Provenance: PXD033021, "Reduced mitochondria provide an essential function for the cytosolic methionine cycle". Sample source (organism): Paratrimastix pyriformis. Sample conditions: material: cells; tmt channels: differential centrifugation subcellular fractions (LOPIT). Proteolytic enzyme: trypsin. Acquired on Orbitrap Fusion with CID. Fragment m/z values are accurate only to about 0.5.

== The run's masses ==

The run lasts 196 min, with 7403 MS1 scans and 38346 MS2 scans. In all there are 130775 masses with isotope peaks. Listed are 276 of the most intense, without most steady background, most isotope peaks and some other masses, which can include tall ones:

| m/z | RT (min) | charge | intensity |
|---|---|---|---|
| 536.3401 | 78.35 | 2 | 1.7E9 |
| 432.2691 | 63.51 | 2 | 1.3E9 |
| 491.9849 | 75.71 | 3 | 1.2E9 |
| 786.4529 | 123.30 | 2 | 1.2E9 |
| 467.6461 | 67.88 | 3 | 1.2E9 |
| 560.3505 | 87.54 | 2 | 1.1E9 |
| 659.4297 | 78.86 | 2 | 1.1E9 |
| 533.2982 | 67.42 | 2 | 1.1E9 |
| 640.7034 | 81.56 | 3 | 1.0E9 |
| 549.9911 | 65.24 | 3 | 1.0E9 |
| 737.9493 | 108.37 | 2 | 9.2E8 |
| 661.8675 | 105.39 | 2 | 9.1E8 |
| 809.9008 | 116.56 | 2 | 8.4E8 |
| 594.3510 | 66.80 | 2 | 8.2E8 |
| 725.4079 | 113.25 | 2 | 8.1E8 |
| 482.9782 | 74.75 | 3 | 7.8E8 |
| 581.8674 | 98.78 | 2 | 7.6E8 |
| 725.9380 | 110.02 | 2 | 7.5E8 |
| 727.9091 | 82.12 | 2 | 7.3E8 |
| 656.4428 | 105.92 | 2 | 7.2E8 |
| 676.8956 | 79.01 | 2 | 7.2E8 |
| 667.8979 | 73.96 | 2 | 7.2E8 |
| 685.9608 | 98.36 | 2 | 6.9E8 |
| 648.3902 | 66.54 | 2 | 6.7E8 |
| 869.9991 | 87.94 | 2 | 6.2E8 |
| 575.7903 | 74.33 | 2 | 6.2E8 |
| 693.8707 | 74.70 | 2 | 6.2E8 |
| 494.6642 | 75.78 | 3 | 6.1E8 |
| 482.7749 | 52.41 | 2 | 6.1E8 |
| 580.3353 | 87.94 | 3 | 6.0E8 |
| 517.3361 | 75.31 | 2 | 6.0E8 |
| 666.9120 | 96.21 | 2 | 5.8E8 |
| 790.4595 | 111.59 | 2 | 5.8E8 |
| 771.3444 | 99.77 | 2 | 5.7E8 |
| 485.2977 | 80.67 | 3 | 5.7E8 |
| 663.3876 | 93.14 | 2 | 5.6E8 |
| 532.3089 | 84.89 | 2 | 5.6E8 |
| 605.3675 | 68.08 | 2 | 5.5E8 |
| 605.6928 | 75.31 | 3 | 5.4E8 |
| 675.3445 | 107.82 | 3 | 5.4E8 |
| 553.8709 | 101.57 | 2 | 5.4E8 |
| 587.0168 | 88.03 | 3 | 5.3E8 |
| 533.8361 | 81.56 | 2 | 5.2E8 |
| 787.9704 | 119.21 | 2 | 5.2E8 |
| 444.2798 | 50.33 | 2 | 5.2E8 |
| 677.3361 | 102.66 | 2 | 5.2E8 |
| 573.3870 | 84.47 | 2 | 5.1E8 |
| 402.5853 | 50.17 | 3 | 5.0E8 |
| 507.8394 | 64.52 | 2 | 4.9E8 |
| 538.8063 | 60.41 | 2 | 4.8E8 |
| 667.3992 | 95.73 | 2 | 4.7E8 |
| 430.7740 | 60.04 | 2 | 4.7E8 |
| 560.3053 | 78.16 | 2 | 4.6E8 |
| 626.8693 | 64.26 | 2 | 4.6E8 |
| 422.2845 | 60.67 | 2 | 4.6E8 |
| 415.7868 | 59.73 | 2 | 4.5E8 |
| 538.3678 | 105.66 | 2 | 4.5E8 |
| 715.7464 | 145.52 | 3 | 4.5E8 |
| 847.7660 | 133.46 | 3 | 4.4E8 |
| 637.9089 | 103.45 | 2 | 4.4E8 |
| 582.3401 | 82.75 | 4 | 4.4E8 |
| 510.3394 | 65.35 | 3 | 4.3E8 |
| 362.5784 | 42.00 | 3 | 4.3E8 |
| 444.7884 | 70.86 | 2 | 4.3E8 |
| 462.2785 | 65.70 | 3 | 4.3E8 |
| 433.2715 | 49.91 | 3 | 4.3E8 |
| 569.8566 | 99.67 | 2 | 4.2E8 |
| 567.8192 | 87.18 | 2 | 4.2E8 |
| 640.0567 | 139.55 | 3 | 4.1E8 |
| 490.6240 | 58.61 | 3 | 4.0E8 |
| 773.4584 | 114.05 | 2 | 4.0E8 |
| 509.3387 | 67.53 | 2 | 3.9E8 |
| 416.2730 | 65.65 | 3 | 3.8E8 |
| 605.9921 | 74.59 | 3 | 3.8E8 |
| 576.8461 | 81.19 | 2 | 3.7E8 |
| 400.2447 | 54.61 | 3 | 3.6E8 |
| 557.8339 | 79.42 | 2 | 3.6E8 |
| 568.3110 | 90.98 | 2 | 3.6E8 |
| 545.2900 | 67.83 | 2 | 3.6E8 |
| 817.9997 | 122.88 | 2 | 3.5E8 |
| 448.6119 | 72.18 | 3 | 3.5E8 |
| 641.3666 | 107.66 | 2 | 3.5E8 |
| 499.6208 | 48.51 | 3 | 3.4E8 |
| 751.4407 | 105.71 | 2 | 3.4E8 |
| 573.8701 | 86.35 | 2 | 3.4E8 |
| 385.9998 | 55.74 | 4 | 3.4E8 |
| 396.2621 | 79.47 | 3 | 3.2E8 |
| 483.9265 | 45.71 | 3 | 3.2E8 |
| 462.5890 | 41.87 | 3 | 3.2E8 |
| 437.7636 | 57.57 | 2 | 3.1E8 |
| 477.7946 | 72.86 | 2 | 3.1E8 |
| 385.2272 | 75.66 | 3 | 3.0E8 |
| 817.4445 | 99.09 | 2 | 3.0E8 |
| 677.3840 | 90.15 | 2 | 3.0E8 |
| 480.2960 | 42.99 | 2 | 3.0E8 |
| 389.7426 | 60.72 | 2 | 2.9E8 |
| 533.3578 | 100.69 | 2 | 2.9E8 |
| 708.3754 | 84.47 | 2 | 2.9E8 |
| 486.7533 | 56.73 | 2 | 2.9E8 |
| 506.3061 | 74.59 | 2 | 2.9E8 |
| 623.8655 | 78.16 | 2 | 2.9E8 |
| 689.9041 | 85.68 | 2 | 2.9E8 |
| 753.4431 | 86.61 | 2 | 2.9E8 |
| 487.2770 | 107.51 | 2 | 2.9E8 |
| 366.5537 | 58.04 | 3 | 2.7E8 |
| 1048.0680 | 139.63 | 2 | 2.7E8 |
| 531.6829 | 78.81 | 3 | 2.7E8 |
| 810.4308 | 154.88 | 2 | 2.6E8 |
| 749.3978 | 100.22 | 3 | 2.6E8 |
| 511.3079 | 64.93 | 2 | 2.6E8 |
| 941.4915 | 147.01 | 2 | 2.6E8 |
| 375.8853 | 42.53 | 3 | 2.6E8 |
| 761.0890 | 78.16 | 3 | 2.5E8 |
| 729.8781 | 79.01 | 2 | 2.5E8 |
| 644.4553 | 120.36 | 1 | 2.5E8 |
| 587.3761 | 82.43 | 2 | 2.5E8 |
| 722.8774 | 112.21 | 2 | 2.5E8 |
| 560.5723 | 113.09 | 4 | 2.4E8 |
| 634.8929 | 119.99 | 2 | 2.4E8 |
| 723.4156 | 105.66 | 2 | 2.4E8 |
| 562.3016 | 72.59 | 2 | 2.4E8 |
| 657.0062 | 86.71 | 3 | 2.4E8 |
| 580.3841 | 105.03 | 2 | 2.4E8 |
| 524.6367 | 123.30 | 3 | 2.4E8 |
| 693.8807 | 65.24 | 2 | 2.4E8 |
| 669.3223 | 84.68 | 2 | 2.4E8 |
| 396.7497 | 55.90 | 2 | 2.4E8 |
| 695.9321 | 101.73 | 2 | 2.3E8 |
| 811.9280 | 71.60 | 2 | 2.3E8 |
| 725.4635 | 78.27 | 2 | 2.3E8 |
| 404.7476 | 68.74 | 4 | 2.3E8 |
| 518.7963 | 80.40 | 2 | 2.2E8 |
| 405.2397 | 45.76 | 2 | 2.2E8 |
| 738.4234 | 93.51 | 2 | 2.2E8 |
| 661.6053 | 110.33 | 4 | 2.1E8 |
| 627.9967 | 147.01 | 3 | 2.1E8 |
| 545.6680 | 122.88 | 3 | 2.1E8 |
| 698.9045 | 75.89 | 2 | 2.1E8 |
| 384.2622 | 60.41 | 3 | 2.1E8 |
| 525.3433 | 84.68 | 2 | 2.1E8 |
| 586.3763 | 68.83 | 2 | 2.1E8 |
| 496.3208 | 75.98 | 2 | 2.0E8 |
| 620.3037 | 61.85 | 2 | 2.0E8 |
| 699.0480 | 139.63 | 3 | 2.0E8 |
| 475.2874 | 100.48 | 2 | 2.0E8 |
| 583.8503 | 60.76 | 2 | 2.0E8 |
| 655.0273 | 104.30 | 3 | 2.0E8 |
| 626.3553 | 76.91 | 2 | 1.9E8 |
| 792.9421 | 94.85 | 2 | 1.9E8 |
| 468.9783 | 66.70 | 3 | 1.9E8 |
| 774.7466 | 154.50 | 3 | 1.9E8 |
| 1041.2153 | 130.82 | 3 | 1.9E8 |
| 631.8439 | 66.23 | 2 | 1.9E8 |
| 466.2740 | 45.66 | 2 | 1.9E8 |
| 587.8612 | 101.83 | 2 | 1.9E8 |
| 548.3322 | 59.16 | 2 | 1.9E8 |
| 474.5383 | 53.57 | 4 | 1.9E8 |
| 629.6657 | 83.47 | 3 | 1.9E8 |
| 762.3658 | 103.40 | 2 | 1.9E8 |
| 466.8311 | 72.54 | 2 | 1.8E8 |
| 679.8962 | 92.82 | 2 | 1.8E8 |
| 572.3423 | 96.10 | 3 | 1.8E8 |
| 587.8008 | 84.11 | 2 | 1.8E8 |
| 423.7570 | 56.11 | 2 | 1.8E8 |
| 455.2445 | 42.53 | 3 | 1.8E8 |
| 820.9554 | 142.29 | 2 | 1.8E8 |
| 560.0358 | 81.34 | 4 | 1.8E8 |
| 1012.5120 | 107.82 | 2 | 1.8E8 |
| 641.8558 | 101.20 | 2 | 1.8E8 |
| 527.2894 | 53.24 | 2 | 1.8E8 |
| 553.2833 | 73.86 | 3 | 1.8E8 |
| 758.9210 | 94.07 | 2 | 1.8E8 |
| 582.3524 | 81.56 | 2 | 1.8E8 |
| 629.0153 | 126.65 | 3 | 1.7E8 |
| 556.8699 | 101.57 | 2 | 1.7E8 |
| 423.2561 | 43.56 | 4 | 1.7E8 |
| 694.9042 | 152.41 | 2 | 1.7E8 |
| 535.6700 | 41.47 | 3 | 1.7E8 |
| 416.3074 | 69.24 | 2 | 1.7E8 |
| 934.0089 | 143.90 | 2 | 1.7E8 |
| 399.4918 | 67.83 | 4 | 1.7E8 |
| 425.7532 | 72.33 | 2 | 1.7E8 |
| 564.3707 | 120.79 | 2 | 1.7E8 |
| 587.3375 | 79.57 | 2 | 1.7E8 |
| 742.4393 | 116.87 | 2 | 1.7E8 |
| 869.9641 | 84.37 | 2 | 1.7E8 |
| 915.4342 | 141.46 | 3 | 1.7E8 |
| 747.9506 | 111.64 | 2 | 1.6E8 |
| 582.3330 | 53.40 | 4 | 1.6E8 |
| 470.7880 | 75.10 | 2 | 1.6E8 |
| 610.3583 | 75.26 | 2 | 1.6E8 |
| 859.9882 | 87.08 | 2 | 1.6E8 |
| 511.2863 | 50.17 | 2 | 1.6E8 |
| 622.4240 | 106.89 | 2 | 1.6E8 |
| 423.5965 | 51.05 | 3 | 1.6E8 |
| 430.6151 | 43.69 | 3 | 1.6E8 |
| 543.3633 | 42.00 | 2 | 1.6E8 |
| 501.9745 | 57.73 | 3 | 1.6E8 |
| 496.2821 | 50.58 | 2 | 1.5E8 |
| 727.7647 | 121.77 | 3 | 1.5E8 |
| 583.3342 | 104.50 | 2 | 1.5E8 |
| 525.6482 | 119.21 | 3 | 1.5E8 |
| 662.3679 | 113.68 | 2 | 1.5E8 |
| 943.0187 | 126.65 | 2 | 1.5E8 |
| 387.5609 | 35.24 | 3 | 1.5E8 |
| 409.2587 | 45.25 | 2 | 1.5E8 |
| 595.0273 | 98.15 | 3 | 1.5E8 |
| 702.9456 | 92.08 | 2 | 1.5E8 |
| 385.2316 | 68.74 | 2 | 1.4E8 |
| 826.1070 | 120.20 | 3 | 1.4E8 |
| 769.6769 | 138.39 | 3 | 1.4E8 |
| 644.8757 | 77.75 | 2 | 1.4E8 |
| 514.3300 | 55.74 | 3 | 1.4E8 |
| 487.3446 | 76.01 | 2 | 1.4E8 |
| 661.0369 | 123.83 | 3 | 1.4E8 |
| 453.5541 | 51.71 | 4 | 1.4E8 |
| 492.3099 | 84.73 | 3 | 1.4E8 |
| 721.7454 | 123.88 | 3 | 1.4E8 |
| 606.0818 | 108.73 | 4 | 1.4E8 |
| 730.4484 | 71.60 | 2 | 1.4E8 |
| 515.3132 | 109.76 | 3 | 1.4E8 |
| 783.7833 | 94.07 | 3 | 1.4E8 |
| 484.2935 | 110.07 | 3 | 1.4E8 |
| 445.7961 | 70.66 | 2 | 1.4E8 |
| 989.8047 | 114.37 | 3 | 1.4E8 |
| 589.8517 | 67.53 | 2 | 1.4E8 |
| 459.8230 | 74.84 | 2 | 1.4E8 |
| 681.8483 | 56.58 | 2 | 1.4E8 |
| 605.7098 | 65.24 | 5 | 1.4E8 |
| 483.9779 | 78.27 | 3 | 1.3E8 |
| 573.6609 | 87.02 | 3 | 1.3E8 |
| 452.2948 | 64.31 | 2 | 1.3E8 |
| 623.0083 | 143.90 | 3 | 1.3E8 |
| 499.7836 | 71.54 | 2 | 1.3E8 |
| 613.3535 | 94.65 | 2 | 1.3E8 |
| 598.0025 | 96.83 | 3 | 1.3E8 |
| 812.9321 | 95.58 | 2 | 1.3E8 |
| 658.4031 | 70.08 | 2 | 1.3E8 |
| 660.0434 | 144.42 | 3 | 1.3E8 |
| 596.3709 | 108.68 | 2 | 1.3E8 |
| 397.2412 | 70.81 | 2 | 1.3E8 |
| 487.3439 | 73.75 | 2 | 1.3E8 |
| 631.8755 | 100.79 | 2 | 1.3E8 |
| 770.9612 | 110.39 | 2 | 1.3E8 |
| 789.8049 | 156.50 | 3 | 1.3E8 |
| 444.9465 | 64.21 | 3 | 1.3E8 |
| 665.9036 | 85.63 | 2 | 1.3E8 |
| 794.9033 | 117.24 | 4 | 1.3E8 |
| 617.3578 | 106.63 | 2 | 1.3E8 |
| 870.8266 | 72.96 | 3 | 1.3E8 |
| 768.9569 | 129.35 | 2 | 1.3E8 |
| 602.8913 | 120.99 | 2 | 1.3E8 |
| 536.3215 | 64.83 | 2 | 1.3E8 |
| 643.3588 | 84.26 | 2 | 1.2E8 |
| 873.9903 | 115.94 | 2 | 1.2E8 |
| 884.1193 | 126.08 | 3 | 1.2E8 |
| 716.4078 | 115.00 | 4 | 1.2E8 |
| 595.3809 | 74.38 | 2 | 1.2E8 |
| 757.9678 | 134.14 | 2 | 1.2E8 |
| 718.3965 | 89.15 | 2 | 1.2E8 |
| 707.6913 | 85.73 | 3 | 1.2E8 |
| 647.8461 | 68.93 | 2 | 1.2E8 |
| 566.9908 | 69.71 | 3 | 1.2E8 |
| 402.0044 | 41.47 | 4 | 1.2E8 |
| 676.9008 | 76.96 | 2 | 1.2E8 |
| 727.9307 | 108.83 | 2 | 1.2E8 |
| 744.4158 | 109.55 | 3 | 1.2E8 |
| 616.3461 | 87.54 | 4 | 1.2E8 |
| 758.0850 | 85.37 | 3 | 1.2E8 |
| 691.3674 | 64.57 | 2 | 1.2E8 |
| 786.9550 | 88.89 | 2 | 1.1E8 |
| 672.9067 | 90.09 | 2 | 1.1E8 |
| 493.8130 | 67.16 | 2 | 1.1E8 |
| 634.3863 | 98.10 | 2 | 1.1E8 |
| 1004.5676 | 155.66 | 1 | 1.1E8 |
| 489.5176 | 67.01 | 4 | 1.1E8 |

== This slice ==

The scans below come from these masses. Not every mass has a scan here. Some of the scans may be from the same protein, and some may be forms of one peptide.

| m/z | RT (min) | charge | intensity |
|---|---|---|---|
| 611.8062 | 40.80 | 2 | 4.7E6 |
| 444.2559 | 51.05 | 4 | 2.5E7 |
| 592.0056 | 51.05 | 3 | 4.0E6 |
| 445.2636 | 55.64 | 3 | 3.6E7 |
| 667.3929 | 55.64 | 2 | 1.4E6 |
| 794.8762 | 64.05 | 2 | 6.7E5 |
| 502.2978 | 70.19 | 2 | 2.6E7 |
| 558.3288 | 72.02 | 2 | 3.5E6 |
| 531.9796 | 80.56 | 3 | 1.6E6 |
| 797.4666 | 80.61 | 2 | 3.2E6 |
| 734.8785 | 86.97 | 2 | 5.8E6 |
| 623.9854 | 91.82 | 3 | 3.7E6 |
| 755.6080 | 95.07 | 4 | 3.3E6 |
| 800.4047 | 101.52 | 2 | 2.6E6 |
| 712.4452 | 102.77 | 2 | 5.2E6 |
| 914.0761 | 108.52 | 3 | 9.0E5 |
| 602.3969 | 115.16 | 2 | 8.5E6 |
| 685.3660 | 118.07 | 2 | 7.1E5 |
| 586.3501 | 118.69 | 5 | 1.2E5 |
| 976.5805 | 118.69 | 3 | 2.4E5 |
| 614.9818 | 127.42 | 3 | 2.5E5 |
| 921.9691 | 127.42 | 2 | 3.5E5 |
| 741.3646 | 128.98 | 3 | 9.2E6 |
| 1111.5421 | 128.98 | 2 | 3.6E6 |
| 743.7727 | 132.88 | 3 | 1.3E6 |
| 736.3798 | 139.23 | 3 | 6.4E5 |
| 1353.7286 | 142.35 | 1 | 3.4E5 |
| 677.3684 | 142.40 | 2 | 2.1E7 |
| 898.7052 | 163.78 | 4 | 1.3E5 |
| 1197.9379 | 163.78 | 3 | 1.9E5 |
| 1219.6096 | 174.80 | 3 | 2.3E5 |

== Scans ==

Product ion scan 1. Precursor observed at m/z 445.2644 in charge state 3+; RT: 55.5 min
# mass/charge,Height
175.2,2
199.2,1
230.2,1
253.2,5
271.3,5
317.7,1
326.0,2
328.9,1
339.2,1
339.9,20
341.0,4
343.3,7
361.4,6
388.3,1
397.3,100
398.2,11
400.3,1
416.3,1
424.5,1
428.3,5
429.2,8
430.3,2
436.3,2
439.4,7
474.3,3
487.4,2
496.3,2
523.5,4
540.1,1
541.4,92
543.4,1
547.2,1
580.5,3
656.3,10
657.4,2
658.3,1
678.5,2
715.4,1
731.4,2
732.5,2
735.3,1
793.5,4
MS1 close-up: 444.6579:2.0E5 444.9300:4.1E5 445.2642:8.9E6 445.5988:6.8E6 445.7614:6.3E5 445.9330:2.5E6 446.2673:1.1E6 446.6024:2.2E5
Top hit: [+229.1629]-VVIHDPTPAR
Match probability: 99%
Alternative assignments: n/a
From: Ubiquitin-activating enzyme E1 1 (PAPYR_214, A0ABQ8UWM5)
Interpreted peaks: y3 343.3, y6 656.3, b2 428.3, b4²⁺ 339.9, b7²⁺ 496.3, b9²⁺ 580.5, b3-H2O 523.5, y7²⁺ or b5²⁺ 397.3, b3 or y5 541.4, precursor-H2O³⁺ 439.4, y6 M+1 657.4

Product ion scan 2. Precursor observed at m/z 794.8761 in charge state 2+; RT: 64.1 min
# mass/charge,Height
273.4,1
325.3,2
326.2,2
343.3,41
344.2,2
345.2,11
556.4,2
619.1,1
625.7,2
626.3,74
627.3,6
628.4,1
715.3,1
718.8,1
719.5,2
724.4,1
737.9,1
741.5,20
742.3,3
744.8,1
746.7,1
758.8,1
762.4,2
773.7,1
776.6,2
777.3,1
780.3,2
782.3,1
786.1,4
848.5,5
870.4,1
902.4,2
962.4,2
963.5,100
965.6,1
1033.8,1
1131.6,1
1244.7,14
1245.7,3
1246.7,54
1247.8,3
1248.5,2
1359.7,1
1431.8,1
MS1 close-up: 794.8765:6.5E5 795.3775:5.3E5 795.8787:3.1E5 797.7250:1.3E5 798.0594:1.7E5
Top hit: [+229.1629]-DPNYEDPADPAR
Match probability: 99%
Alternative assignments: n/a
From: Hyaluronan/mRNA-binding protein domain-containing protein (PAPYR_193, A0ABQ8V010)
Interpreted peaks: y3 343.3, y6 626.3, y7 741.5, y11 1244.7, b1 345.2, b5 848.5, b6 963.5, b9 1246.7, y3-H2O 325.3, precursor-H2O²⁺ 786.1, y6 M+1 627.3, y7 M+1 742.3, y11 M+1 1245.7, b9 M+1 1247.8

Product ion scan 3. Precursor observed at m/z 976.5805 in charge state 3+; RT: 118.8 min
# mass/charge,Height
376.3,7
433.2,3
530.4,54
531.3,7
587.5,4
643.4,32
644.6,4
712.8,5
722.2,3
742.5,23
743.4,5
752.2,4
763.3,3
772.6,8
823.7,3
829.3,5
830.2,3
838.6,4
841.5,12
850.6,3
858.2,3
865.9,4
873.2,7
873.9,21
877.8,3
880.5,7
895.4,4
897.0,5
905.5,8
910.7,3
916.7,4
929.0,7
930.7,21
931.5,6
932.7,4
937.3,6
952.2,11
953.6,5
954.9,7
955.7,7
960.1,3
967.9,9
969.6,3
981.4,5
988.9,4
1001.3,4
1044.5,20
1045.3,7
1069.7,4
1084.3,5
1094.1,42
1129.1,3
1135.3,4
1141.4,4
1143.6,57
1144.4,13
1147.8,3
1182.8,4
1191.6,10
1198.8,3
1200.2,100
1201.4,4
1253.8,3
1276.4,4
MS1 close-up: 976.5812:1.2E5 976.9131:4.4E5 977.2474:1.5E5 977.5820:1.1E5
Top hit: [+229.1629]-K[+229.1629]PLLESGTTGTMANVQVVLPGK[+229.1629]
Match probability: 99%
Alternative assignments: n/a
From: Ubiquitin-activating enzyme E1 1 (PAPYR_214, A0ABQ8UWM5)
Interpreted peaks: y1 376.3, y2 433.2, y3 530.4, y4 643.4, y5 742.5, y6 841.5, y7 969.6, y9 1182.8, y10 1253.8, y15²⁺ 873.2, b1 587.5, b4 910.7, b13²⁺ 873.9, b14²⁺ 930.7, b16²⁺ 1044.5, b17²⁺ 1094.1, b18²⁺ 1143.6, b19²⁺ 1200.2, y3 M+1 531.3

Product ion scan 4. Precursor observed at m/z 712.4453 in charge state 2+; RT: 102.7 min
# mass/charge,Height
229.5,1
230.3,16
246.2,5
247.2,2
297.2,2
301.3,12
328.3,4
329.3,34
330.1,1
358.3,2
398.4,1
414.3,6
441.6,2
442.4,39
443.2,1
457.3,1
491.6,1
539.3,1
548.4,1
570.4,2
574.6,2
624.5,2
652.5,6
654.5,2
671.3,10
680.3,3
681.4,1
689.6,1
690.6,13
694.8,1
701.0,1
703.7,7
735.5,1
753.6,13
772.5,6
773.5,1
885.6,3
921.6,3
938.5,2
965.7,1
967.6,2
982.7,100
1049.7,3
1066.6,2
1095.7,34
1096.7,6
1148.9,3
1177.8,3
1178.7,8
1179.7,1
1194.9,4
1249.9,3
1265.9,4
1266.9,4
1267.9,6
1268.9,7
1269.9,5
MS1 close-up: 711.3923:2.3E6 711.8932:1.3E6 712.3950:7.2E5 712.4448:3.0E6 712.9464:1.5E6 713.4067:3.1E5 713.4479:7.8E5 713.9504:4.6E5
Top hit: [+229.1629]-VLPITPAQVTR
Match probability: 99%
Alternative assignments: n/a
From: histone acetyltransferase (PAPYR_1805, A0ABQ8URD5)
Interpreted peaks: y6 671.3, y7 772.5, y8 885.6, y9 982.7, y10 1095.7, b1 329.3, b2 442.4, b4 652.5, b5 753.6, b7 921.6, b8 1049.7, b9 1148.9, b10 1249.9, y3-NH3 358.3, y6-NH3 654.5, b5-H2O 735.5, a1 301.3, a2 414.3, precursor-H2O²⁺ 703.7, b2 M+1 443.2, y7 M+1 773.5, y10 M+1 1096.7

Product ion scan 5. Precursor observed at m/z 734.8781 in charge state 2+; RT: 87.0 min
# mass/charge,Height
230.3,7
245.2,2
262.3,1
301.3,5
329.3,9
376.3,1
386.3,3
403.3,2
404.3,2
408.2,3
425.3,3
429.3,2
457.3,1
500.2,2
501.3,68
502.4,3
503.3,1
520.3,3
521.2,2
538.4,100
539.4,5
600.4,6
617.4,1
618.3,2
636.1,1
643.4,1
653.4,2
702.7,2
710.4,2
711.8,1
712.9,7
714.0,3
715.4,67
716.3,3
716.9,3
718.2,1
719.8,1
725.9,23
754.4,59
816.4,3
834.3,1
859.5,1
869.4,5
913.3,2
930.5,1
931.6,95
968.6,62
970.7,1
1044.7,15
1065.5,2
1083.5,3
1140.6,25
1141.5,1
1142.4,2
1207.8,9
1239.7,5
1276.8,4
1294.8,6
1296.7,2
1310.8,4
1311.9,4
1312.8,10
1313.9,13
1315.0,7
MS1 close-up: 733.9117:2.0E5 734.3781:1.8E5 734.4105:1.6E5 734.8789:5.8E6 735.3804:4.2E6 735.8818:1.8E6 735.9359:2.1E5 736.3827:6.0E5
Top hit: [+229.1629]-VGDVDTDLYSR
Match probability: 99%
Alternative assignments: n/a
From: Ubiquitin-activating enzyme E1 1 (PAPYR_214, A0ABQ8UWM5)
Interpreted peaks: y3 425.3, y4 538.4, y5 653.4, y6 754.4, y7 869.4, y8 968.6, y9 1083.5, y10 1140.6, b1 329.3, b2 386.3, b3 501.3, b4 600.4, b5 715.4, b6 816.4, b7 931.6, b8 1044.7, b9 1207.8, b10 1294.8, y3-NH3 408.2, y4-H2O 520.3, b10-H2O 1276.8, a1 301.3, precursor-H2O²⁺ 725.9, b3 M+1 502.4, y4 M+1 539.4, b5 M+1 716.3, y10 M+1 1141.5

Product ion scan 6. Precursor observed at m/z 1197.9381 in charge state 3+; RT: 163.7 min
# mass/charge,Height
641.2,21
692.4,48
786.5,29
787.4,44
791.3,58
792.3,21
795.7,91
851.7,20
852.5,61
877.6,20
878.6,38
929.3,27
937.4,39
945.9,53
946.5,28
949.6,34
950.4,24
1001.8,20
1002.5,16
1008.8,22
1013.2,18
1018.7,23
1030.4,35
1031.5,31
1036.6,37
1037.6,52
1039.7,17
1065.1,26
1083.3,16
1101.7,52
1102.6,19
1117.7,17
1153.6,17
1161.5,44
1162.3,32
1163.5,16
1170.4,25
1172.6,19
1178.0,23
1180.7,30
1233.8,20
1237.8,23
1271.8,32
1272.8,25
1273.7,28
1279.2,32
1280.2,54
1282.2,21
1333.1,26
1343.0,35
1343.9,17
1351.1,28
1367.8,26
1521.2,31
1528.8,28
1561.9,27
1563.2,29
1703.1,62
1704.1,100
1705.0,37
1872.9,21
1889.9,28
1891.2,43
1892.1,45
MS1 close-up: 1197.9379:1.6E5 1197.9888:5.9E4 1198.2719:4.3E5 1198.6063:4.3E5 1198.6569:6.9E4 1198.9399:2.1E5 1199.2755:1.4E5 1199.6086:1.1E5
Top hit: [+229.1629]-YEVAVGTSPGGTQLLPYTWAGLATDNFYNTR
Match probability: 90%
Alternative assignments: n/a
From: Versican core protein (PAPYR_8895, A0ABQ8UFD5)
Interpreted peaks: y7 929.3, y8 1030.4, y9 1101.7, y11 1271.8, y13 1528.8, y16 1889.9, y16²⁺ 945.9, y17²⁺ 1002.5, b4 692.4, b5 791.3, b7 949.6, b8 1036.6, b15 1703.1, b20²⁺ 1161.5, b8-H2O 1018.7, b10-H2O 1172.6, b21-H2O²⁺ 1180.7, a14 1561.9, b5 M+1 792.3, b7 M+1 950.4, y9 M+1 1102.6, y11 M+1 1272.8

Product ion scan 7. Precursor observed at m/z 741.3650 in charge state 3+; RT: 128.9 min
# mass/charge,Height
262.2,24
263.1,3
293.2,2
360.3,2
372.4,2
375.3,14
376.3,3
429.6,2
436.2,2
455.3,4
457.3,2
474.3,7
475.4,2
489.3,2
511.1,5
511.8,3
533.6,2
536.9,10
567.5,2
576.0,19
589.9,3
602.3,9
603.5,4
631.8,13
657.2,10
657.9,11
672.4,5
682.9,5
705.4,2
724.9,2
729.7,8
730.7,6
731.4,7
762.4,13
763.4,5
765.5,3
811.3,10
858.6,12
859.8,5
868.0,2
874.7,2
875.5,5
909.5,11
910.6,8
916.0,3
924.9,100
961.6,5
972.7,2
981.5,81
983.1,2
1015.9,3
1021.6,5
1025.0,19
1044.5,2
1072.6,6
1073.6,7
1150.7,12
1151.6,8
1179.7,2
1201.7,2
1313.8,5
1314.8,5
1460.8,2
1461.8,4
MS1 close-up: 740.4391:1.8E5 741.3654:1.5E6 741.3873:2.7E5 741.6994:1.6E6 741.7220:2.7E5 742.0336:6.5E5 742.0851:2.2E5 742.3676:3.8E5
Top hit: [+229.1629]-INSQADYEYFC[+57.0215]QVLSR
Match probability: 99%
Alternative assignments: n/a
From: Ubiquitin-activating enzyme E1 1 (PAPYR_214, A0ABQ8UWM5)
Interpreted peaks: y2 262.2, y3 375.3, y4 474.3, y5 602.3, y6 762.4, y7 909.5, y7²⁺ 455.3, y8 1072.6, y8²⁺ 536.9, y9 1201.7, y10²⁺ 682.9, b4 672.4, b6 858.6, b7 1021.6, b8 1150.7, b8²⁺ 576.0, b9 1313.8, b9²⁺ 657.2, b10 1460.8, b11²⁺ 811.3, b13²⁺ 924.9, b14²⁺ 981.5, b15²⁺ 1025.0, y3 M+1 376.3, y4 M+1 475.4, y5 M+1 603.5, y6 M+1 763.4, y7 M+1 910.6, b8 M+1 1151.6

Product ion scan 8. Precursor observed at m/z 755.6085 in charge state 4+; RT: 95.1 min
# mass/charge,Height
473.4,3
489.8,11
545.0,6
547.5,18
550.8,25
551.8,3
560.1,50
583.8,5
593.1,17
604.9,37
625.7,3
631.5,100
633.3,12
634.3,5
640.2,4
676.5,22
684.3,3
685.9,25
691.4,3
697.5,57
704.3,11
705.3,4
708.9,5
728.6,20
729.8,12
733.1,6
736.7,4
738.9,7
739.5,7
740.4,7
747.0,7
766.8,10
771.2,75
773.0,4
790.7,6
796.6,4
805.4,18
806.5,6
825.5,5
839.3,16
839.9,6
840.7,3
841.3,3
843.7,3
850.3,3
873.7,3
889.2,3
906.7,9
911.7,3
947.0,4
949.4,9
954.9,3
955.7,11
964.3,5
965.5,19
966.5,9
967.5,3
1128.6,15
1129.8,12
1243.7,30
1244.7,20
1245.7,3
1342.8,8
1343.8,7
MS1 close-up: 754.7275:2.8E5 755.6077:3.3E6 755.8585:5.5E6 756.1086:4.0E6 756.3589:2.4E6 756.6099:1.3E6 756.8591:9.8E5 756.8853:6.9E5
Top hit: [+229.1629]-FEK[+229.1629]DDDANFHVDYC[+57.0215]TAC[+57.0215]ANLR
Match probability: 99%
Alternative assignments: n/a
From: Ubiquitin-activating enzyme E1 1 (PAPYR_214, A0ABQ8UWM5)
Interpreted peaks: y4 473.4, y5 633.3, y6 704.3, y7 805.4, y8 965.5, y9 1128.6, y15²⁺ 906.7, b4²⁺ 489.8, b5²⁺ 547.5, b8²⁺ 697.5, b9²⁺ 771.2, b10³⁺ 560.1, b11²⁺ 889.2, b11³⁺ 593.1, b12³⁺ 631.5, b13³⁺ 685.9, b20³⁺ 949.4, b6²⁺ or y15³⁺ 604.9, y5 M+1 634.3, y6 M+1 705.3, y7 M+1 806.5, y8 M+1 966.5, y9 M+1 1129.8

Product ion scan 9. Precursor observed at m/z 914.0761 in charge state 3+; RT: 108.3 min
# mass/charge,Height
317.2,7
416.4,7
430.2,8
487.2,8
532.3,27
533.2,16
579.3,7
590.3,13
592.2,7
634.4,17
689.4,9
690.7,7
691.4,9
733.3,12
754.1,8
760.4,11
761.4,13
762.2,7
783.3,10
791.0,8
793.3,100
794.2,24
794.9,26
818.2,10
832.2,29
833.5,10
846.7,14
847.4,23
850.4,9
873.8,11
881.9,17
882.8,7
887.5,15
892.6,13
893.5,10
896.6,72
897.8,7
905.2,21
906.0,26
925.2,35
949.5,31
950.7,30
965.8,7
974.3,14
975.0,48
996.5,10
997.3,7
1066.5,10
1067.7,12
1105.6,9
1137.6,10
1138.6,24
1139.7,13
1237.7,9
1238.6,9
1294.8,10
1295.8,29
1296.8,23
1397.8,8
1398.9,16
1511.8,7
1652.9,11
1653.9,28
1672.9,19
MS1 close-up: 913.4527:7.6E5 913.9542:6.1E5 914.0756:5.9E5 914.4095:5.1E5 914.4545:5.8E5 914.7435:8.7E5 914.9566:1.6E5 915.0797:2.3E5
Top hit: [+229.1629]-TEC[+57.0215]YSDSTDFAEGVGVPM[+15.9949]C[+57.0215]TIR
Match probability: 60%
Alternative assignments: n/a
From: Ubiquitin-activating enzyme E1 1 (PAPYR_214, A0ABQ8UWM5), if the peptide is right
Interpreted peaks: y6 793.3, y7 892.6, y8 949.5, y10 1105.6, b4 783.3, b11²⁺ 754.1, b12²⁺ 818.2, b13²⁺ 846.7, b14²⁺ 896.6, b15²⁺ 925.2, b16²⁺ 974.3, y4-NH3 532.3, b14-H2O²⁺ 887.5, a3 592.2, y6 M+1 794.2

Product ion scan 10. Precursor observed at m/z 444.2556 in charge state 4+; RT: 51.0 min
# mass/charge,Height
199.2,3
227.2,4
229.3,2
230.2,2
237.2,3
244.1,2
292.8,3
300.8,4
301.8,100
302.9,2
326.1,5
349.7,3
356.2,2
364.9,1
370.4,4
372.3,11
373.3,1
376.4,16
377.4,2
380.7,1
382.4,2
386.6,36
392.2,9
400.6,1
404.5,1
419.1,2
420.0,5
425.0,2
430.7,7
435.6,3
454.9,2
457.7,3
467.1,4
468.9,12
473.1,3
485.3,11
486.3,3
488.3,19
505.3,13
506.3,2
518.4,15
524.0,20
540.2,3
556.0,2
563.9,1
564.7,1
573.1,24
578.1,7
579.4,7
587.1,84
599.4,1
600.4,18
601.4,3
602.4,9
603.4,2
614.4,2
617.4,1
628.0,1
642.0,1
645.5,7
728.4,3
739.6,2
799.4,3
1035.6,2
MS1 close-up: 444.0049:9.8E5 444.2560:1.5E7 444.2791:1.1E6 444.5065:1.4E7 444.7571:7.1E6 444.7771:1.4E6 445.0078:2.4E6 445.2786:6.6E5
Top hit: [+229.1629]-AAIDQAHVHPEK[+229.1629]
Match probability: 99%
Alternative assignments: n/a
From: Ubiquitin-activating enzyme E1 1 (PAPYR_214, A0ABQ8UWM5)
Interpreted peaks: y1 376.4, y2 505.3, y3 602.4, y3²⁺ 301.8, y6²⁺ 488.3, y7²⁺ 524.0, y9²⁺ 645.5, b2 372.3, b3 485.3, b4 600.4, b5 728.4, b6 799.4, b7²⁺ 468.9, b8 1035.6, b8²⁺ 518.4, b9²⁺ 587.1, y8-H2O³⁺ or y8-NH3³⁺ 386.6, b2 M+1 373.3, y1 M+1 377.4, b3 M+1 486.3, y2 M+1 506.3, b4 M+1 601.4, y3 M+1 603.4

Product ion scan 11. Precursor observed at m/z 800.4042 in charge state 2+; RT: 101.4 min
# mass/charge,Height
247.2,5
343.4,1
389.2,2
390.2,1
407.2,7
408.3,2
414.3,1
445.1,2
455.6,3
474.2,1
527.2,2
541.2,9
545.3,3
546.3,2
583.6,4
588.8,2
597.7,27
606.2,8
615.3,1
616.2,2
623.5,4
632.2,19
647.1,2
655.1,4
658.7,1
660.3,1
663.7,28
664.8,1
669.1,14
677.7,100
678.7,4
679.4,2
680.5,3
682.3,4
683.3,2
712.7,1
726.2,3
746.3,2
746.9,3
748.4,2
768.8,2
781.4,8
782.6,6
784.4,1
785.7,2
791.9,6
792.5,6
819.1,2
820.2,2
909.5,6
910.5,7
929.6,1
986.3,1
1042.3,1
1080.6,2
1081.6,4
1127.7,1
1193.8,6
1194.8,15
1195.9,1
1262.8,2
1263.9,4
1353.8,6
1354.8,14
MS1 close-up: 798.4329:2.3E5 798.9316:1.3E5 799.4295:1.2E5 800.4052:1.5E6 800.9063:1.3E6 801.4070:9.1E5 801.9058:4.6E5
Top hit: [+229.1629]-LAMHVQGNLC[+57.0215]PM
Match probability: 99%
Alternative assignments: n/a
From: Ubiquitin-activating enzyme E1 1 (PAPYR_214, A0ABQ8UWM5)
Interpreted peaks: y2 247.2, y3 407.2, b3 545.3, b4 682.3, b5 781.4, b6 909.5, b8 1080.6, b8²⁺ 541.2, b9 1193.8, b9²⁺ 597.7, b10 1353.8, b10²⁺ 677.7, y3-H2O 389.2, y3 M+1 408.3

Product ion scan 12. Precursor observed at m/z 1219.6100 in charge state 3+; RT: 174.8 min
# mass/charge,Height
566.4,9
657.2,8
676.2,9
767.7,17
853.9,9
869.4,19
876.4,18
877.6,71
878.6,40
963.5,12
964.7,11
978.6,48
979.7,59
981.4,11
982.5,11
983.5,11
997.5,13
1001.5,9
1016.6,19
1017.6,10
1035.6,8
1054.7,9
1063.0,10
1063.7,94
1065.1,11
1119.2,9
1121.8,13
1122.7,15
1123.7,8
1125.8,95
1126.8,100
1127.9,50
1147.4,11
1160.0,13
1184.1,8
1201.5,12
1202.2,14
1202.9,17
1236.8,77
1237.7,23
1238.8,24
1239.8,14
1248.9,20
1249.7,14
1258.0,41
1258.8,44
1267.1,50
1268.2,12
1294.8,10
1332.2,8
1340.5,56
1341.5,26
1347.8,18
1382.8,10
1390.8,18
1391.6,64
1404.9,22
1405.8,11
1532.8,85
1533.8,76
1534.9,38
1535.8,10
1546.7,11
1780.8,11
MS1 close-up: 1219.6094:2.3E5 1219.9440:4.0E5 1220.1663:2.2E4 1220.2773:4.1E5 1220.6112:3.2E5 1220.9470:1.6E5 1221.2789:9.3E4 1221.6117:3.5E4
Top hit: [+229.1629]-TMTLSLSASDPAQPDDVDDETIFTPDVVVVLH
Match probability: 90%
Alternative assignments: n/a
From: Ubiquitin-activating enzyme E1 1 (PAPYR_214, A0ABQ8UWM5)
Interpreted peaks: y5 566.4, y8 877.6, y9 978.6, y10 1125.8, y11 1238.8, y19²⁺ 1063.0, y25²⁺ 1347.8, y26²⁺ 1391.6, b7 963.5, b9 1121.8, b10 1236.8, b12 1404.9, b13 1532.8, b22²⁺ 1267.1, b23²⁺ 1340.5, b24²⁺ 1390.8, b8-H2O 1016.6, y8 M+1 878.6, b8-H2O M+1 1017.6, b10 M+1 1237.7, y11 M+1 1239.8, b12 M+1 1405.8, b13 M+1 1533.8

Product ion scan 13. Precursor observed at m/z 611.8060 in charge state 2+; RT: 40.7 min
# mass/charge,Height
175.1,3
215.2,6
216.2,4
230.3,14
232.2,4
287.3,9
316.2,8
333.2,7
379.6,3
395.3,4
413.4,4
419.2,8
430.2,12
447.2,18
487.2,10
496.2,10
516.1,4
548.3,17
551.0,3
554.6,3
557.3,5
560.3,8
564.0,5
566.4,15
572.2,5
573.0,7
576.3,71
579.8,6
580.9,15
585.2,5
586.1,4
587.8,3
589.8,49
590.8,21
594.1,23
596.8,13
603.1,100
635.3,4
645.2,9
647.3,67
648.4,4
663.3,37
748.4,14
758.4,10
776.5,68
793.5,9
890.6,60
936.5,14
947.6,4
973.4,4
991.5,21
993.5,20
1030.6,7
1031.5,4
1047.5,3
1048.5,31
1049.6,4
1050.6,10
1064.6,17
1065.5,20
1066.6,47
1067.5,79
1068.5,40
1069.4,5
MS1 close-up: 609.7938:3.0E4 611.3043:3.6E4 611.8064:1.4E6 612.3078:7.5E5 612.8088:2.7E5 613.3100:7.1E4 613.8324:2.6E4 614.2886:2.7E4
Top hit: [+229.1629]-GC[+57.0215]ESLNTGR
Match probability: 99%
Alternative assignments: n/a
From: Ubiquitin-activating enzyme E1 1 (PAPYR_214, A0ABQ8UWM5)
Interpreted peaks: y1 175.1, y2 232.2, y3 333.2, y5 560.3, y6 647.3, y7 776.5, y8 936.5, b1 287.3, b3 576.3, b4 663.3, b6 890.6, b7 991.5, b8 1048.5, y3-NH3 316.2, b4-H2O 645.2, b7-H2O 973.4, b8-H2O 1030.6, a2 419.2, a3 548.3, a4 635.3, y4-NH3 or b2-NH3 430.2, b2 or y4 447.2, b5-H2O or y7-H2O 758.4, precursor-H2O²⁺ 603.1, y6 M+1 648.4, b8 M+1 1049.6

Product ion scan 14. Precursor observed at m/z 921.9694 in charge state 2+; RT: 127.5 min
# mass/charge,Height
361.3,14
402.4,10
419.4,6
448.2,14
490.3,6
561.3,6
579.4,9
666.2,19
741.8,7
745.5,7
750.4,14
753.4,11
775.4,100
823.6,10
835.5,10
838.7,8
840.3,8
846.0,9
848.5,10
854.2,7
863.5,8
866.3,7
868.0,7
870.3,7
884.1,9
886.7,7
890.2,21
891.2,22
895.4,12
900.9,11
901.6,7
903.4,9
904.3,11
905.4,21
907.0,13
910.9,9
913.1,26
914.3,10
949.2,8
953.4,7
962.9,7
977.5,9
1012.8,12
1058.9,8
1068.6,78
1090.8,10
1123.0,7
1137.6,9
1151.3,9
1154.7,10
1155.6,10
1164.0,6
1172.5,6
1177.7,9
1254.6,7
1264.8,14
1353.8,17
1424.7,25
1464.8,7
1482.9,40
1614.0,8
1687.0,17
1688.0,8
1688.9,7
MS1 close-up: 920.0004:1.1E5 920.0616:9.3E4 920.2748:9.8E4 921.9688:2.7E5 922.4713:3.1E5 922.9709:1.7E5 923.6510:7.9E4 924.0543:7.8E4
Top hit: [+229.1629]-MSMSSLSDSVVAPFR
Match probability: 99%
Alternative assignments: n/a
From: Ubiquitin-activating enzyme E1 1 (PAPYR_214, A0ABQ8UWM5)
Interpreted peaks: y3 419.4, y4 490.3, y7 775.4, y9 977.5, y10 1090.8, y11 1177.7, y12 1264.8, y14 1482.9, y14²⁺ 741.8, b1 361.3, b2 448.2, b3 579.4, b4 666.2, b5 753.4, b6 866.3, b7 953.4, b8 1068.6, b10 1254.6, b11 1353.8, b12 1424.7, y3-NH3 402.4, y14-H2O 1464.8, b3-H2O 561.3, b6-H2O 848.5, b9-H2O 1137.6, precursor-H2O²⁺ 913.1

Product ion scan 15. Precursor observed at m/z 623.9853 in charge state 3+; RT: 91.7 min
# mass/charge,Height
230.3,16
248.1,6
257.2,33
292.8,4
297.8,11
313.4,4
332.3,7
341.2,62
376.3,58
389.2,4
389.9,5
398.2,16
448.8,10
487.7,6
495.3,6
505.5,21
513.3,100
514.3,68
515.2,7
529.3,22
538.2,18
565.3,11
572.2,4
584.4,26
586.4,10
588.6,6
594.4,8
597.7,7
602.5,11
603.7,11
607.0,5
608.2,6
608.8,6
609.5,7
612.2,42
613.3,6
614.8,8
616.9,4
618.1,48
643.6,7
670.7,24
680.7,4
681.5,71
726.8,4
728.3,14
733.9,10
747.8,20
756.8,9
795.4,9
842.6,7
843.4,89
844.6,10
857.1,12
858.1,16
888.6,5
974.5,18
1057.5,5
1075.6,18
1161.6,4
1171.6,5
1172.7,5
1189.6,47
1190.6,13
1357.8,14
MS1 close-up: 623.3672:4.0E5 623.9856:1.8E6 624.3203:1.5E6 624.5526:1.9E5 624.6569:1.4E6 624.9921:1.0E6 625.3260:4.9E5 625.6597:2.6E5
Top hit: [+229.1629]-GMFYDMTNPAHK[+229.1629]
Match probability: 99%
Alternative assignments: n/a
From: Ubiquitin-activating enzyme E1 1 (PAPYR_214, A0ABQ8UWM5)
Interpreted peaks: y1 376.3, y2 513.3, y2²⁺ 257.2, y3 584.4, y3²⁺ 292.8, y4 681.5, y4²⁺ 341.2, y5 795.4, y5²⁺ 398.2, y6²⁺ 448.8, y8²⁺ 572.2, b3 565.3, b4 728.3, b5 843.4, b6 974.5, b7 1075.6, b7²⁺ 538.2, b8 1189.6, b10 1357.8, b11²⁺ 747.8, y2-H2O 495.3, y7-H2O²⁺ 505.5, b7-H2O 1057.5, b7-H2O²⁺ 529.3, b8-H2O 1171.6, b8-H2O²⁺ 586.4, precursor-H2O³⁺ 618.1, b5 M+1 844.6, b8 M+1 1190.6

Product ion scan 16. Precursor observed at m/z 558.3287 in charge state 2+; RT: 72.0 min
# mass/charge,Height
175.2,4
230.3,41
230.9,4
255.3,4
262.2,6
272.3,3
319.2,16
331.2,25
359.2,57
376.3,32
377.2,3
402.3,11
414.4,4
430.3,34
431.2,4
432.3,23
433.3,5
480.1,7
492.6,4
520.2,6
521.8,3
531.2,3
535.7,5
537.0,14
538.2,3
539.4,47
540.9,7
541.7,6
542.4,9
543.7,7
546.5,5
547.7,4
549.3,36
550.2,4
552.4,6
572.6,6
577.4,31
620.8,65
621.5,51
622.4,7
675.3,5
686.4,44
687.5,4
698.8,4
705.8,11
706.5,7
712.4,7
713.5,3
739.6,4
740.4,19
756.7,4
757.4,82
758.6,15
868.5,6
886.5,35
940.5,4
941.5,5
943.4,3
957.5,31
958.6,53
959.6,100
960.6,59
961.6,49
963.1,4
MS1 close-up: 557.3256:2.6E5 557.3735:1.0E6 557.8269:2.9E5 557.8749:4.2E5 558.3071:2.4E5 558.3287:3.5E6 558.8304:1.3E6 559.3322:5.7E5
Top hit: [+229.1629]-EAIQGGRR
Match probability: 45%
Alternative assignments: n/a
From: Peptidyl-prolyl cis-trans isomerase (PAPYR_93, A0ABQ8V1C1), if the peptide is right
Interpreted peaks: y1 175.2, y6 686.4, y7 757.4, b1 359.2, b2 430.3, b7 941.5, y7-NH3 740.4, a2 402.3, y2 or a1 331.2, precursor-H2O²⁺ 549.3, b2 M+1 431.2, y6 M+1 687.5, y7 M+1 758.6

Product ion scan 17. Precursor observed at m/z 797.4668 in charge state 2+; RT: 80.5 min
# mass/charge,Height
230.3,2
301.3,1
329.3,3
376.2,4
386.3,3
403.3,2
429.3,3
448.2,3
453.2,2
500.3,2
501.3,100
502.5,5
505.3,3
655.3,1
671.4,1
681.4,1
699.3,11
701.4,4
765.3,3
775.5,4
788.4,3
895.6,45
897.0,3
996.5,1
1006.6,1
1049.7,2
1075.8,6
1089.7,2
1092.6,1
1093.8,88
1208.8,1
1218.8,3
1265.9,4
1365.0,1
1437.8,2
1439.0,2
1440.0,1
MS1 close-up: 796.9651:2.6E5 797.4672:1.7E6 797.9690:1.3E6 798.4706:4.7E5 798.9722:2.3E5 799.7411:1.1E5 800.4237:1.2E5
Top hit: [+229.1629]-VGDPTPPPVEK[+229.1629]
Match probability: 99%
Alternative assignments: n/a
From: Hyaluronan/mRNA-binding protein domain-containing protein (PAPYR_193, A0ABQ8V010)
Interpreted peaks: y1 376.2, y2 505.3, y4 701.4, y6 895.6, y6²⁺ 448.2, y8 1093.8, y10 1265.9, b1 329.3, b2 386.3, b3 501.3, b5 699.3, b9 1089.7, b10 1218.8, y8-H2O 1075.8, b5-H2O 681.4, a1 301.3, precursor-H2O²⁺ 788.4, b3 M+1 502.5

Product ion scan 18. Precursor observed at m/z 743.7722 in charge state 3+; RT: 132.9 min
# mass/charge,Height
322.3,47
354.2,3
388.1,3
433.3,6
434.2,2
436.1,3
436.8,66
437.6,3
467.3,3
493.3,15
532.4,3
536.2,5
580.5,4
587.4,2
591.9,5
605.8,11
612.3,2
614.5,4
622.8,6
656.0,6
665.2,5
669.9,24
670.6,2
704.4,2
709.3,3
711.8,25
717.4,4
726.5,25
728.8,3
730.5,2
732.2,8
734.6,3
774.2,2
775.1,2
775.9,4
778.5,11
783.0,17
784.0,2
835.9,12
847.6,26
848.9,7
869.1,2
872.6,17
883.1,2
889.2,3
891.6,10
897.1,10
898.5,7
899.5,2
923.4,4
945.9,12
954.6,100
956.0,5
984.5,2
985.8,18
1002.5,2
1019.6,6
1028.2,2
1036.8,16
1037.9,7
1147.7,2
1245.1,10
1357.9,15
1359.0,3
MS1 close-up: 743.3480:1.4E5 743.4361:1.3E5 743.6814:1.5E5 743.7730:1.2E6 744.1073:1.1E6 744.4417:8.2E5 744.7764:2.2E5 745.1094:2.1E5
Top hit: [+229.1629]-K[+229.1629]LGDLPQQLLEVDFR
Match probability: 99%
Alternative assignments: n/a
From: Ubiquitin-activating enzyme E1 1 (PAPYR_214, A0ABQ8UWM5)
Interpreted peaks: y2 322.3, y6 778.5, y7 891.6, y8 1019.6, y9 1147.7, y10²⁺ 622.8, y11 1357.9, b1 587.4, b4 872.6, b4²⁺ 436.8, b5 985.8, b5²⁺ 493.3, b7²⁺ 605.8, b8²⁺ 669.9, b9²⁺ 726.5, b10²⁺ 783.0, b11²⁺ 847.6, b12²⁺ 897.1, b13²⁺ 954.6, b14²⁺ 1028.2, b13-H2O²⁺ 945.9, y11 M+1 1359.0

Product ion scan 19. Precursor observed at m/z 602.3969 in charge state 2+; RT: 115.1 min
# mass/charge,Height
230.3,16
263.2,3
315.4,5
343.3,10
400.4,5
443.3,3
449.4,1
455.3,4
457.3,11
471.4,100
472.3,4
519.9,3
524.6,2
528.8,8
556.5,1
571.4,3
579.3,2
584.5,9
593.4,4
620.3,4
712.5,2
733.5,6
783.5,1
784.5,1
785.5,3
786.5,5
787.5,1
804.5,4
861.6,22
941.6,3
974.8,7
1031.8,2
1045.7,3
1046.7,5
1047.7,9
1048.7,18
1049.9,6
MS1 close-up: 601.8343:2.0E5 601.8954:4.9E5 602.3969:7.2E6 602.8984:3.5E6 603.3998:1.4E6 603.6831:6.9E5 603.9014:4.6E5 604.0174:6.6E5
Top hit: [+229.1629]-LGALK[+229.1629]PF
Match probability: 99%
Alternative assignments: n/a
From: Ubiquitin-activating enzyme E1 1 (PAPYR_214, A0ABQ8UWM5)
Interpreted peaks: y2 263.2, y3 620.3, y4 733.5, y5 804.5, y6 861.6, b1 343.3, b2 400.4, b3 471.4, b4 584.5, b5 941.6, b6²⁺ 519.9, y5-H2O 786.5, a1 315.4, a3 443.3, precursor-H2O²⁺ 593.4, b3 M+1 472.3

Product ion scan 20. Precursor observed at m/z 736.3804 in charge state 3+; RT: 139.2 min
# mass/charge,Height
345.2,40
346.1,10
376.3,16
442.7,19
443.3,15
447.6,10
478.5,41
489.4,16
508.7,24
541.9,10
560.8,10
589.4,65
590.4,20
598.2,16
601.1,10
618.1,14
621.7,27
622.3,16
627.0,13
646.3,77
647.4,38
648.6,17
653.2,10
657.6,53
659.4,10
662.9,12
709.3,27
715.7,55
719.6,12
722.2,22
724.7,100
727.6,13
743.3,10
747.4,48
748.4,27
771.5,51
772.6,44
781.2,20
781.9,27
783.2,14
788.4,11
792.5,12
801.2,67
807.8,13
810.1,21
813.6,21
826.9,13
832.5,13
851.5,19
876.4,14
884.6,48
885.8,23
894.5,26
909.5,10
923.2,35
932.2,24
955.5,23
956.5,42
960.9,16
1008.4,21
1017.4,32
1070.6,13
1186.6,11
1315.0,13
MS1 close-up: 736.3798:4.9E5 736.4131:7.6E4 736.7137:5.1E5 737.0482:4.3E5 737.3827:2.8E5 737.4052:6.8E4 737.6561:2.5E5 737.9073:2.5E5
Top hit: [+229.1629]-EIEGLLADDGAM[+15.9949]TGPFGLR
Match probability: 99%
Alternative assignments: n/a
From: Nitroreductase family protein (PAPYR_8698, A0ABQ8UDK8)
Interpreted peaks: y3 345.2, y5 589.4, y6 646.3, y7 747.4, y8 894.5, y12²⁺ 627.0, b5 771.5, b6 884.6, b7 955.5, b7²⁺ 478.5, b8 1070.6, b11²⁺ 657.6, b14²⁺ 810.1, b16²⁺ 932.2, b17²⁺ 960.9, b18²⁺ 1017.4, y8-H2O 876.4, b14-H2O²⁺ 801.2, b16-H2O²⁺ 923.2, y5 M+1 590.4, y6 M+1 647.4, y7 M+1 748.4, b6 M+1 885.8

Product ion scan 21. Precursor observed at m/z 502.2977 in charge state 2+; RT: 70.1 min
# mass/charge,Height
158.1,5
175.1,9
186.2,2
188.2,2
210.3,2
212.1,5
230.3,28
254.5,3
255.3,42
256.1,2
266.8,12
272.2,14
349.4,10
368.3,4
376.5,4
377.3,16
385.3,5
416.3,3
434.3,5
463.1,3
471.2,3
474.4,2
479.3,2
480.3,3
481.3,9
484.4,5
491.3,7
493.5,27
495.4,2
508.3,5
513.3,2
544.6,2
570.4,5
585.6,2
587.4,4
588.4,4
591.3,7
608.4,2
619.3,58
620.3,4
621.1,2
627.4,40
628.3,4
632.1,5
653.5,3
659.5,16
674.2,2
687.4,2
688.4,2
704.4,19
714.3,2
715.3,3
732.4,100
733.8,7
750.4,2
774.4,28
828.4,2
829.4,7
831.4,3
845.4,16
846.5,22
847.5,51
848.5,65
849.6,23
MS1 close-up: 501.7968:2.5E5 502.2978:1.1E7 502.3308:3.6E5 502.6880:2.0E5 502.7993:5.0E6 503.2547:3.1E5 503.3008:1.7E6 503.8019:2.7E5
Top hit: [+229.1629]-FGGQLPR
Match probability: 99%
Alternative assignments: n/a
From: Ubiquitin-activating enzyme E1 1 (PAPYR_214, A0ABQ8UWM5)
Interpreted peaks: y1 175.1, y2 272.2, y3 385.3, y5 570.4, y6 627.4, b1 377.3, b2 434.3, b3 491.3, b4 619.3, b5 732.4, b6 829.4, y1-NH3 158.1, y3-NH3 368.3, b2-H2O 416.3, b5-NH3 715.3, a1 349.4, a4 591.3, a5 704.4, precursor-H2O²⁺ 493.5, b4 M+1 620.3, y6 M+1 628.3

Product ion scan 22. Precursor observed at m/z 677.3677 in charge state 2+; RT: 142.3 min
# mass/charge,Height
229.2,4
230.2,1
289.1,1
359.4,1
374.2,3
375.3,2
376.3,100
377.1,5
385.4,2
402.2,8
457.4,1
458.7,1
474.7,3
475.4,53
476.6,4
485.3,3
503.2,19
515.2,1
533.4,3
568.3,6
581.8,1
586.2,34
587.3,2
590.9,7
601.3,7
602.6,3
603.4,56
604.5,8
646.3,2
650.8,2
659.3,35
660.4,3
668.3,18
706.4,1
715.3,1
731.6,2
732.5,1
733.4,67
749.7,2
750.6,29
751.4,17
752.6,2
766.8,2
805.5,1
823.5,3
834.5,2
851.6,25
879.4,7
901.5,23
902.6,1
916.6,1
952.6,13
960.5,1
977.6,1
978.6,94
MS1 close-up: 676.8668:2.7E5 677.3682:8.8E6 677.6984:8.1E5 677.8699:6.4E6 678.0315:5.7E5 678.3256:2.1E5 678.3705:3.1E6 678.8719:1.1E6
Top hit: [+42.0106]-MDLTTFQVK[+229.1629]
Match probability: 99%
Alternative assignments: n/a
From: Ubiquitin-activating enzyme E1 1 (PAPYR_214, A0ABQ8UWM5)
Interpreted peaks: y1 376.3, y2 475.4, y3 603.4, y4 750.6, y5 851.6, y6 952.6, y7²⁺ 533.4, y8²⁺ 590.9, b3 402.2, b4 503.2, b6 751.4, b7 879.4, b8 978.6, b4-H2O 485.3, b5-H2O 586.2, b6-H2O 733.4, a3 374.2, precursor-H2O²⁺ 668.3, y1 M+1 377.1, y2 M+1 476.6, y3 M+1 604.5

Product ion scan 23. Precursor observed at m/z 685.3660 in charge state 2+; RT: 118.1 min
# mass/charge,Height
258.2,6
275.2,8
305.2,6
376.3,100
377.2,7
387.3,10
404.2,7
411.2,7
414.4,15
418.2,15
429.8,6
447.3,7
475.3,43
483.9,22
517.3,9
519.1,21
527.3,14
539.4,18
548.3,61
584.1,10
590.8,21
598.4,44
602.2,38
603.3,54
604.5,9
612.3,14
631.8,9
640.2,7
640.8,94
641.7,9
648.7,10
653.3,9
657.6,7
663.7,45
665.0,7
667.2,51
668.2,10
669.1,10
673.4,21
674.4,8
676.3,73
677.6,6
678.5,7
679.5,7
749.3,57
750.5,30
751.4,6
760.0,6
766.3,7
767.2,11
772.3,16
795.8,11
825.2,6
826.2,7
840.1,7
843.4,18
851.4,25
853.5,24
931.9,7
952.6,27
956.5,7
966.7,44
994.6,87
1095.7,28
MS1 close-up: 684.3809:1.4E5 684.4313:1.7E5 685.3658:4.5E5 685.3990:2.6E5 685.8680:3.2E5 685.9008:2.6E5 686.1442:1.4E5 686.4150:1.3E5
Against scan 22, the neutral mass is about 16.00 Da heavier. The peaks in common include scan 22's y1, y2, y3, y5, y6 and y8²⁺. Shifted by that mass: scan 22's b3 to 418.2, b4 to 519.1, b6 to 767.2, b8 to 994.6.
Top hit: [+42.0106]-M[+15.9949]DLTTFQVK[+229.1629]
Match probability: 99%
Alternative assignments: n/a
From: Ubiquitin-activating enzyme E1 1 (PAPYR_214, A0ABQ8UWM5)
Interpreted peaks: y1 376.3, y2 475.3, y3 603.3, y5 851.4, y6 952.6, y8²⁺ 590.8, b2 305.2, b3 418.2, b4 519.1, b6 767.2, b8 994.6, b5-H2O 602.2, b6-H2O 749.3, precursor-H2O²⁺ 676.3, y1 M+1 377.2, y3 M+1 604.5

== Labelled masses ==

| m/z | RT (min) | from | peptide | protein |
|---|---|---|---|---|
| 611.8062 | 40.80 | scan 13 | [+229.1629]-GC[+57.0215]ESLNTGR | Ubiquitin-activating enzyme E1 1 (A0ABQ8UWM5) |
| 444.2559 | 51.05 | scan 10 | [+229.1629]-AAIDQAHVHPEK[+229.1629] | Ubiquitin-activating enzyme E1 1 (A0ABQ8UWM5) |
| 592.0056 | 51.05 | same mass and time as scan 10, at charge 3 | [+229.1629]-AAIDQAHVHPEK[+229.1629] | Ubiquitin-activating enzyme E1 1 (A0ABQ8UWM5) |
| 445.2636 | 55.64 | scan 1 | [+229.1629]-VVIHDPTPAR | Ubiquitin-activating enzyme E1 1 (A0ABQ8UWM5) |
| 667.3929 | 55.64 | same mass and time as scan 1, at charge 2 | [+229.1629]-VVIHDPTPAR | Ubiquitin-activating enzyme E1 1 (A0ABQ8UWM5) |
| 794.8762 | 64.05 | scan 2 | [+229.1629]-DPNYEDPADPAR | Hyaluronan/mRNA-binding protein domain-containing protein (A0ABQ8V010) |
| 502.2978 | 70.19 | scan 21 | [+229.1629]-FGGQLPR | Ubiquitin-activating enzyme E1 1 (A0ABQ8UWM5) |
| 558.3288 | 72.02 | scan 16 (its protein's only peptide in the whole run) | [+229.1629]-EAIQGGRR (only a guess) | Peptidyl-prolyl cis-trans isomerase (A0ABQ8V1C1), if the peptide is right (rests on one peptide) |
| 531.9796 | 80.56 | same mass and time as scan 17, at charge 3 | [+229.1629]-VGDPTPPPVEK[+229.1629] | Hyaluronan/mRNA-binding protein domain-containing protein (A0ABQ8V010) |
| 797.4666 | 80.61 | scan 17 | [+229.1629]-VGDPTPPPVEK[+229.1629] | Hyaluronan/mRNA-binding protein domain-containing protein (A0ABQ8V010) |
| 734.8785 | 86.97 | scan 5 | [+229.1629]-VGDVDTDLYSR | Ubiquitin-activating enzyme E1 1 (A0ABQ8UWM5) |
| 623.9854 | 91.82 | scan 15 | [+229.1629]-GMFYDMTNPAHK[+229.1629] | Ubiquitin-activating enzyme E1 1 (A0ABQ8UWM5) |
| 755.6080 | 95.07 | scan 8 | [+229.1629]-FEK[+229.1629]DDDANFHVDYC[+57.0215]TAC[+57.0215]ANLR | Ubiquitin-activating enzyme E1 1 (A0ABQ8UWM5) |
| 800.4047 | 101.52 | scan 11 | [+229.1629]-LAMHVQGNLC[+57.0215]PM | Ubiquitin-activating enzyme E1 1 (A0ABQ8UWM5) |
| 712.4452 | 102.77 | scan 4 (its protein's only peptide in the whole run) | [+229.1629]-VLPITPAQVTR | histone acetyltransferase (A0ABQ8URD5) (rests on one peptide) |
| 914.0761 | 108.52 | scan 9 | [+229.1629]-TEC[+57.0215]YSDSTDFAEGVGVPM[+15.9949]C[+57.0215]TIR (uncertain) | Ubiquitin-activating enzyme E1 1 (A0ABQ8UWM5), if the peptide is right |
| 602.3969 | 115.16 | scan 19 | [+229.1629]-LGALK[+229.1629]PF | Ubiquitin-activating enzyme E1 1 (A0ABQ8UWM5) |
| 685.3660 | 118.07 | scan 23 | [+42.0106]-M[+15.9949]DLTTFQVK[+229.1629] | Ubiquitin-activating enzyme E1 1 (A0ABQ8UWM5) |
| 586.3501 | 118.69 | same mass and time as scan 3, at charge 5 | [+229.1629]-K[+229.1629]PLLESGTTGTMANVQVVLPGK[+229.1629] | Ubiquitin-activating enzyme E1 1 (A0ABQ8UWM5) |
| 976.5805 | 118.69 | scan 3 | [+229.1629]-K[+229.1629]PLLESGTTGTMANVQVVLPGK[+229.1629] | Ubiquitin-activating enzyme E1 1 (A0ABQ8UWM5) |
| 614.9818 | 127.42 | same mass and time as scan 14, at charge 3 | [+229.1629]-MSMSSLSDSVVAPFR | Ubiquitin-activating enzyme E1 1 (A0ABQ8UWM5) |
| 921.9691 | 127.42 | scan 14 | [+229.1629]-MSMSSLSDSVVAPFR | Ubiquitin-activating enzyme E1 1 (A0ABQ8UWM5) |
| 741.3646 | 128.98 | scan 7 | [+229.1629]-INSQADYEYFC[+57.0215]QVLSR | Ubiquitin-activating enzyme E1 1 (A0ABQ8UWM5) |
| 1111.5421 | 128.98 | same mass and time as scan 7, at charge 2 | [+229.1629]-INSQADYEYFC[+57.0215]QVLSR | Ubiquitin-activating enzyme E1 1 (A0ABQ8UWM5) |
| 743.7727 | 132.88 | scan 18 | [+229.1629]-K[+229.1629]LGDLPQQLLEVDFR | Ubiquitin-activating enzyme E1 1 (A0ABQ8UWM5) |
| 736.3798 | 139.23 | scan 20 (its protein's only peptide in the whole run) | [+229.1629]-EIEGLLADDGAM[+15.9949]TGPFGLR | Nitroreductase family protein (A0ABQ8UDK8) (rests on one peptide) |
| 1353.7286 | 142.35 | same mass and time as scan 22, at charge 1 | [+42.0106]-MDLTTFQVK[+229.1629] | Ubiquitin-activating enzyme E1 1 (A0ABQ8UWM5) |
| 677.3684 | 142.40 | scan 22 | [+42.0106]-MDLTTFQVK[+229.1629] | Ubiquitin-activating enzyme E1 1 (A0ABQ8UWM5) |
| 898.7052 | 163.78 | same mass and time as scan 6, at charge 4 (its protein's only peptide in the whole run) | [+229.1629]-YEVAVGTSPGGTQLLPYTWAGLATDNFYNTR | Versican core protein (A0ABQ8UFD5) (rests on one peptide) |
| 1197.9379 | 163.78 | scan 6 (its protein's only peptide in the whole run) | [+229.1629]-YEVAVGTSPGGTQLLPYTWAGLATDNFYNTR | Versican core protein (A0ABQ8UFD5) (rests on one peptide) |
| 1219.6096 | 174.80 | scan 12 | [+229.1629]-TMTLSLSASDPAQPDDVDDETIFTPDVVVVLH | Ubiquitin-activating enzyme E1 1 (A0ABQ8UWM5) |

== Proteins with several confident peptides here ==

- Scans 1, 3, 5, 7, 8, 10, 11, 12, 13, 14, 15, 18, 19, 21, 22 and 23: 15 peptides of Ubiquitin-activating enzyme E1 1 (PAPYR_214, A0ABQ8UWM5). These scans cover residues 1-9, 12-22, 64-73, 232-240, 289-303, 306-320, 344-350, 404-415, 481-487, 610-631, 808-823, 871-903, 1054-1065 and 1088-1119 of its 1119 residues. Scan 9 may belong here too.
- Scans 2 and 17: 2 peptides of Hyaluronan/mRNA-binding protein domain-containing protein (PAPYR_193, A0ABQ8V010). These scans cover residues 54-76 of its 83 residues.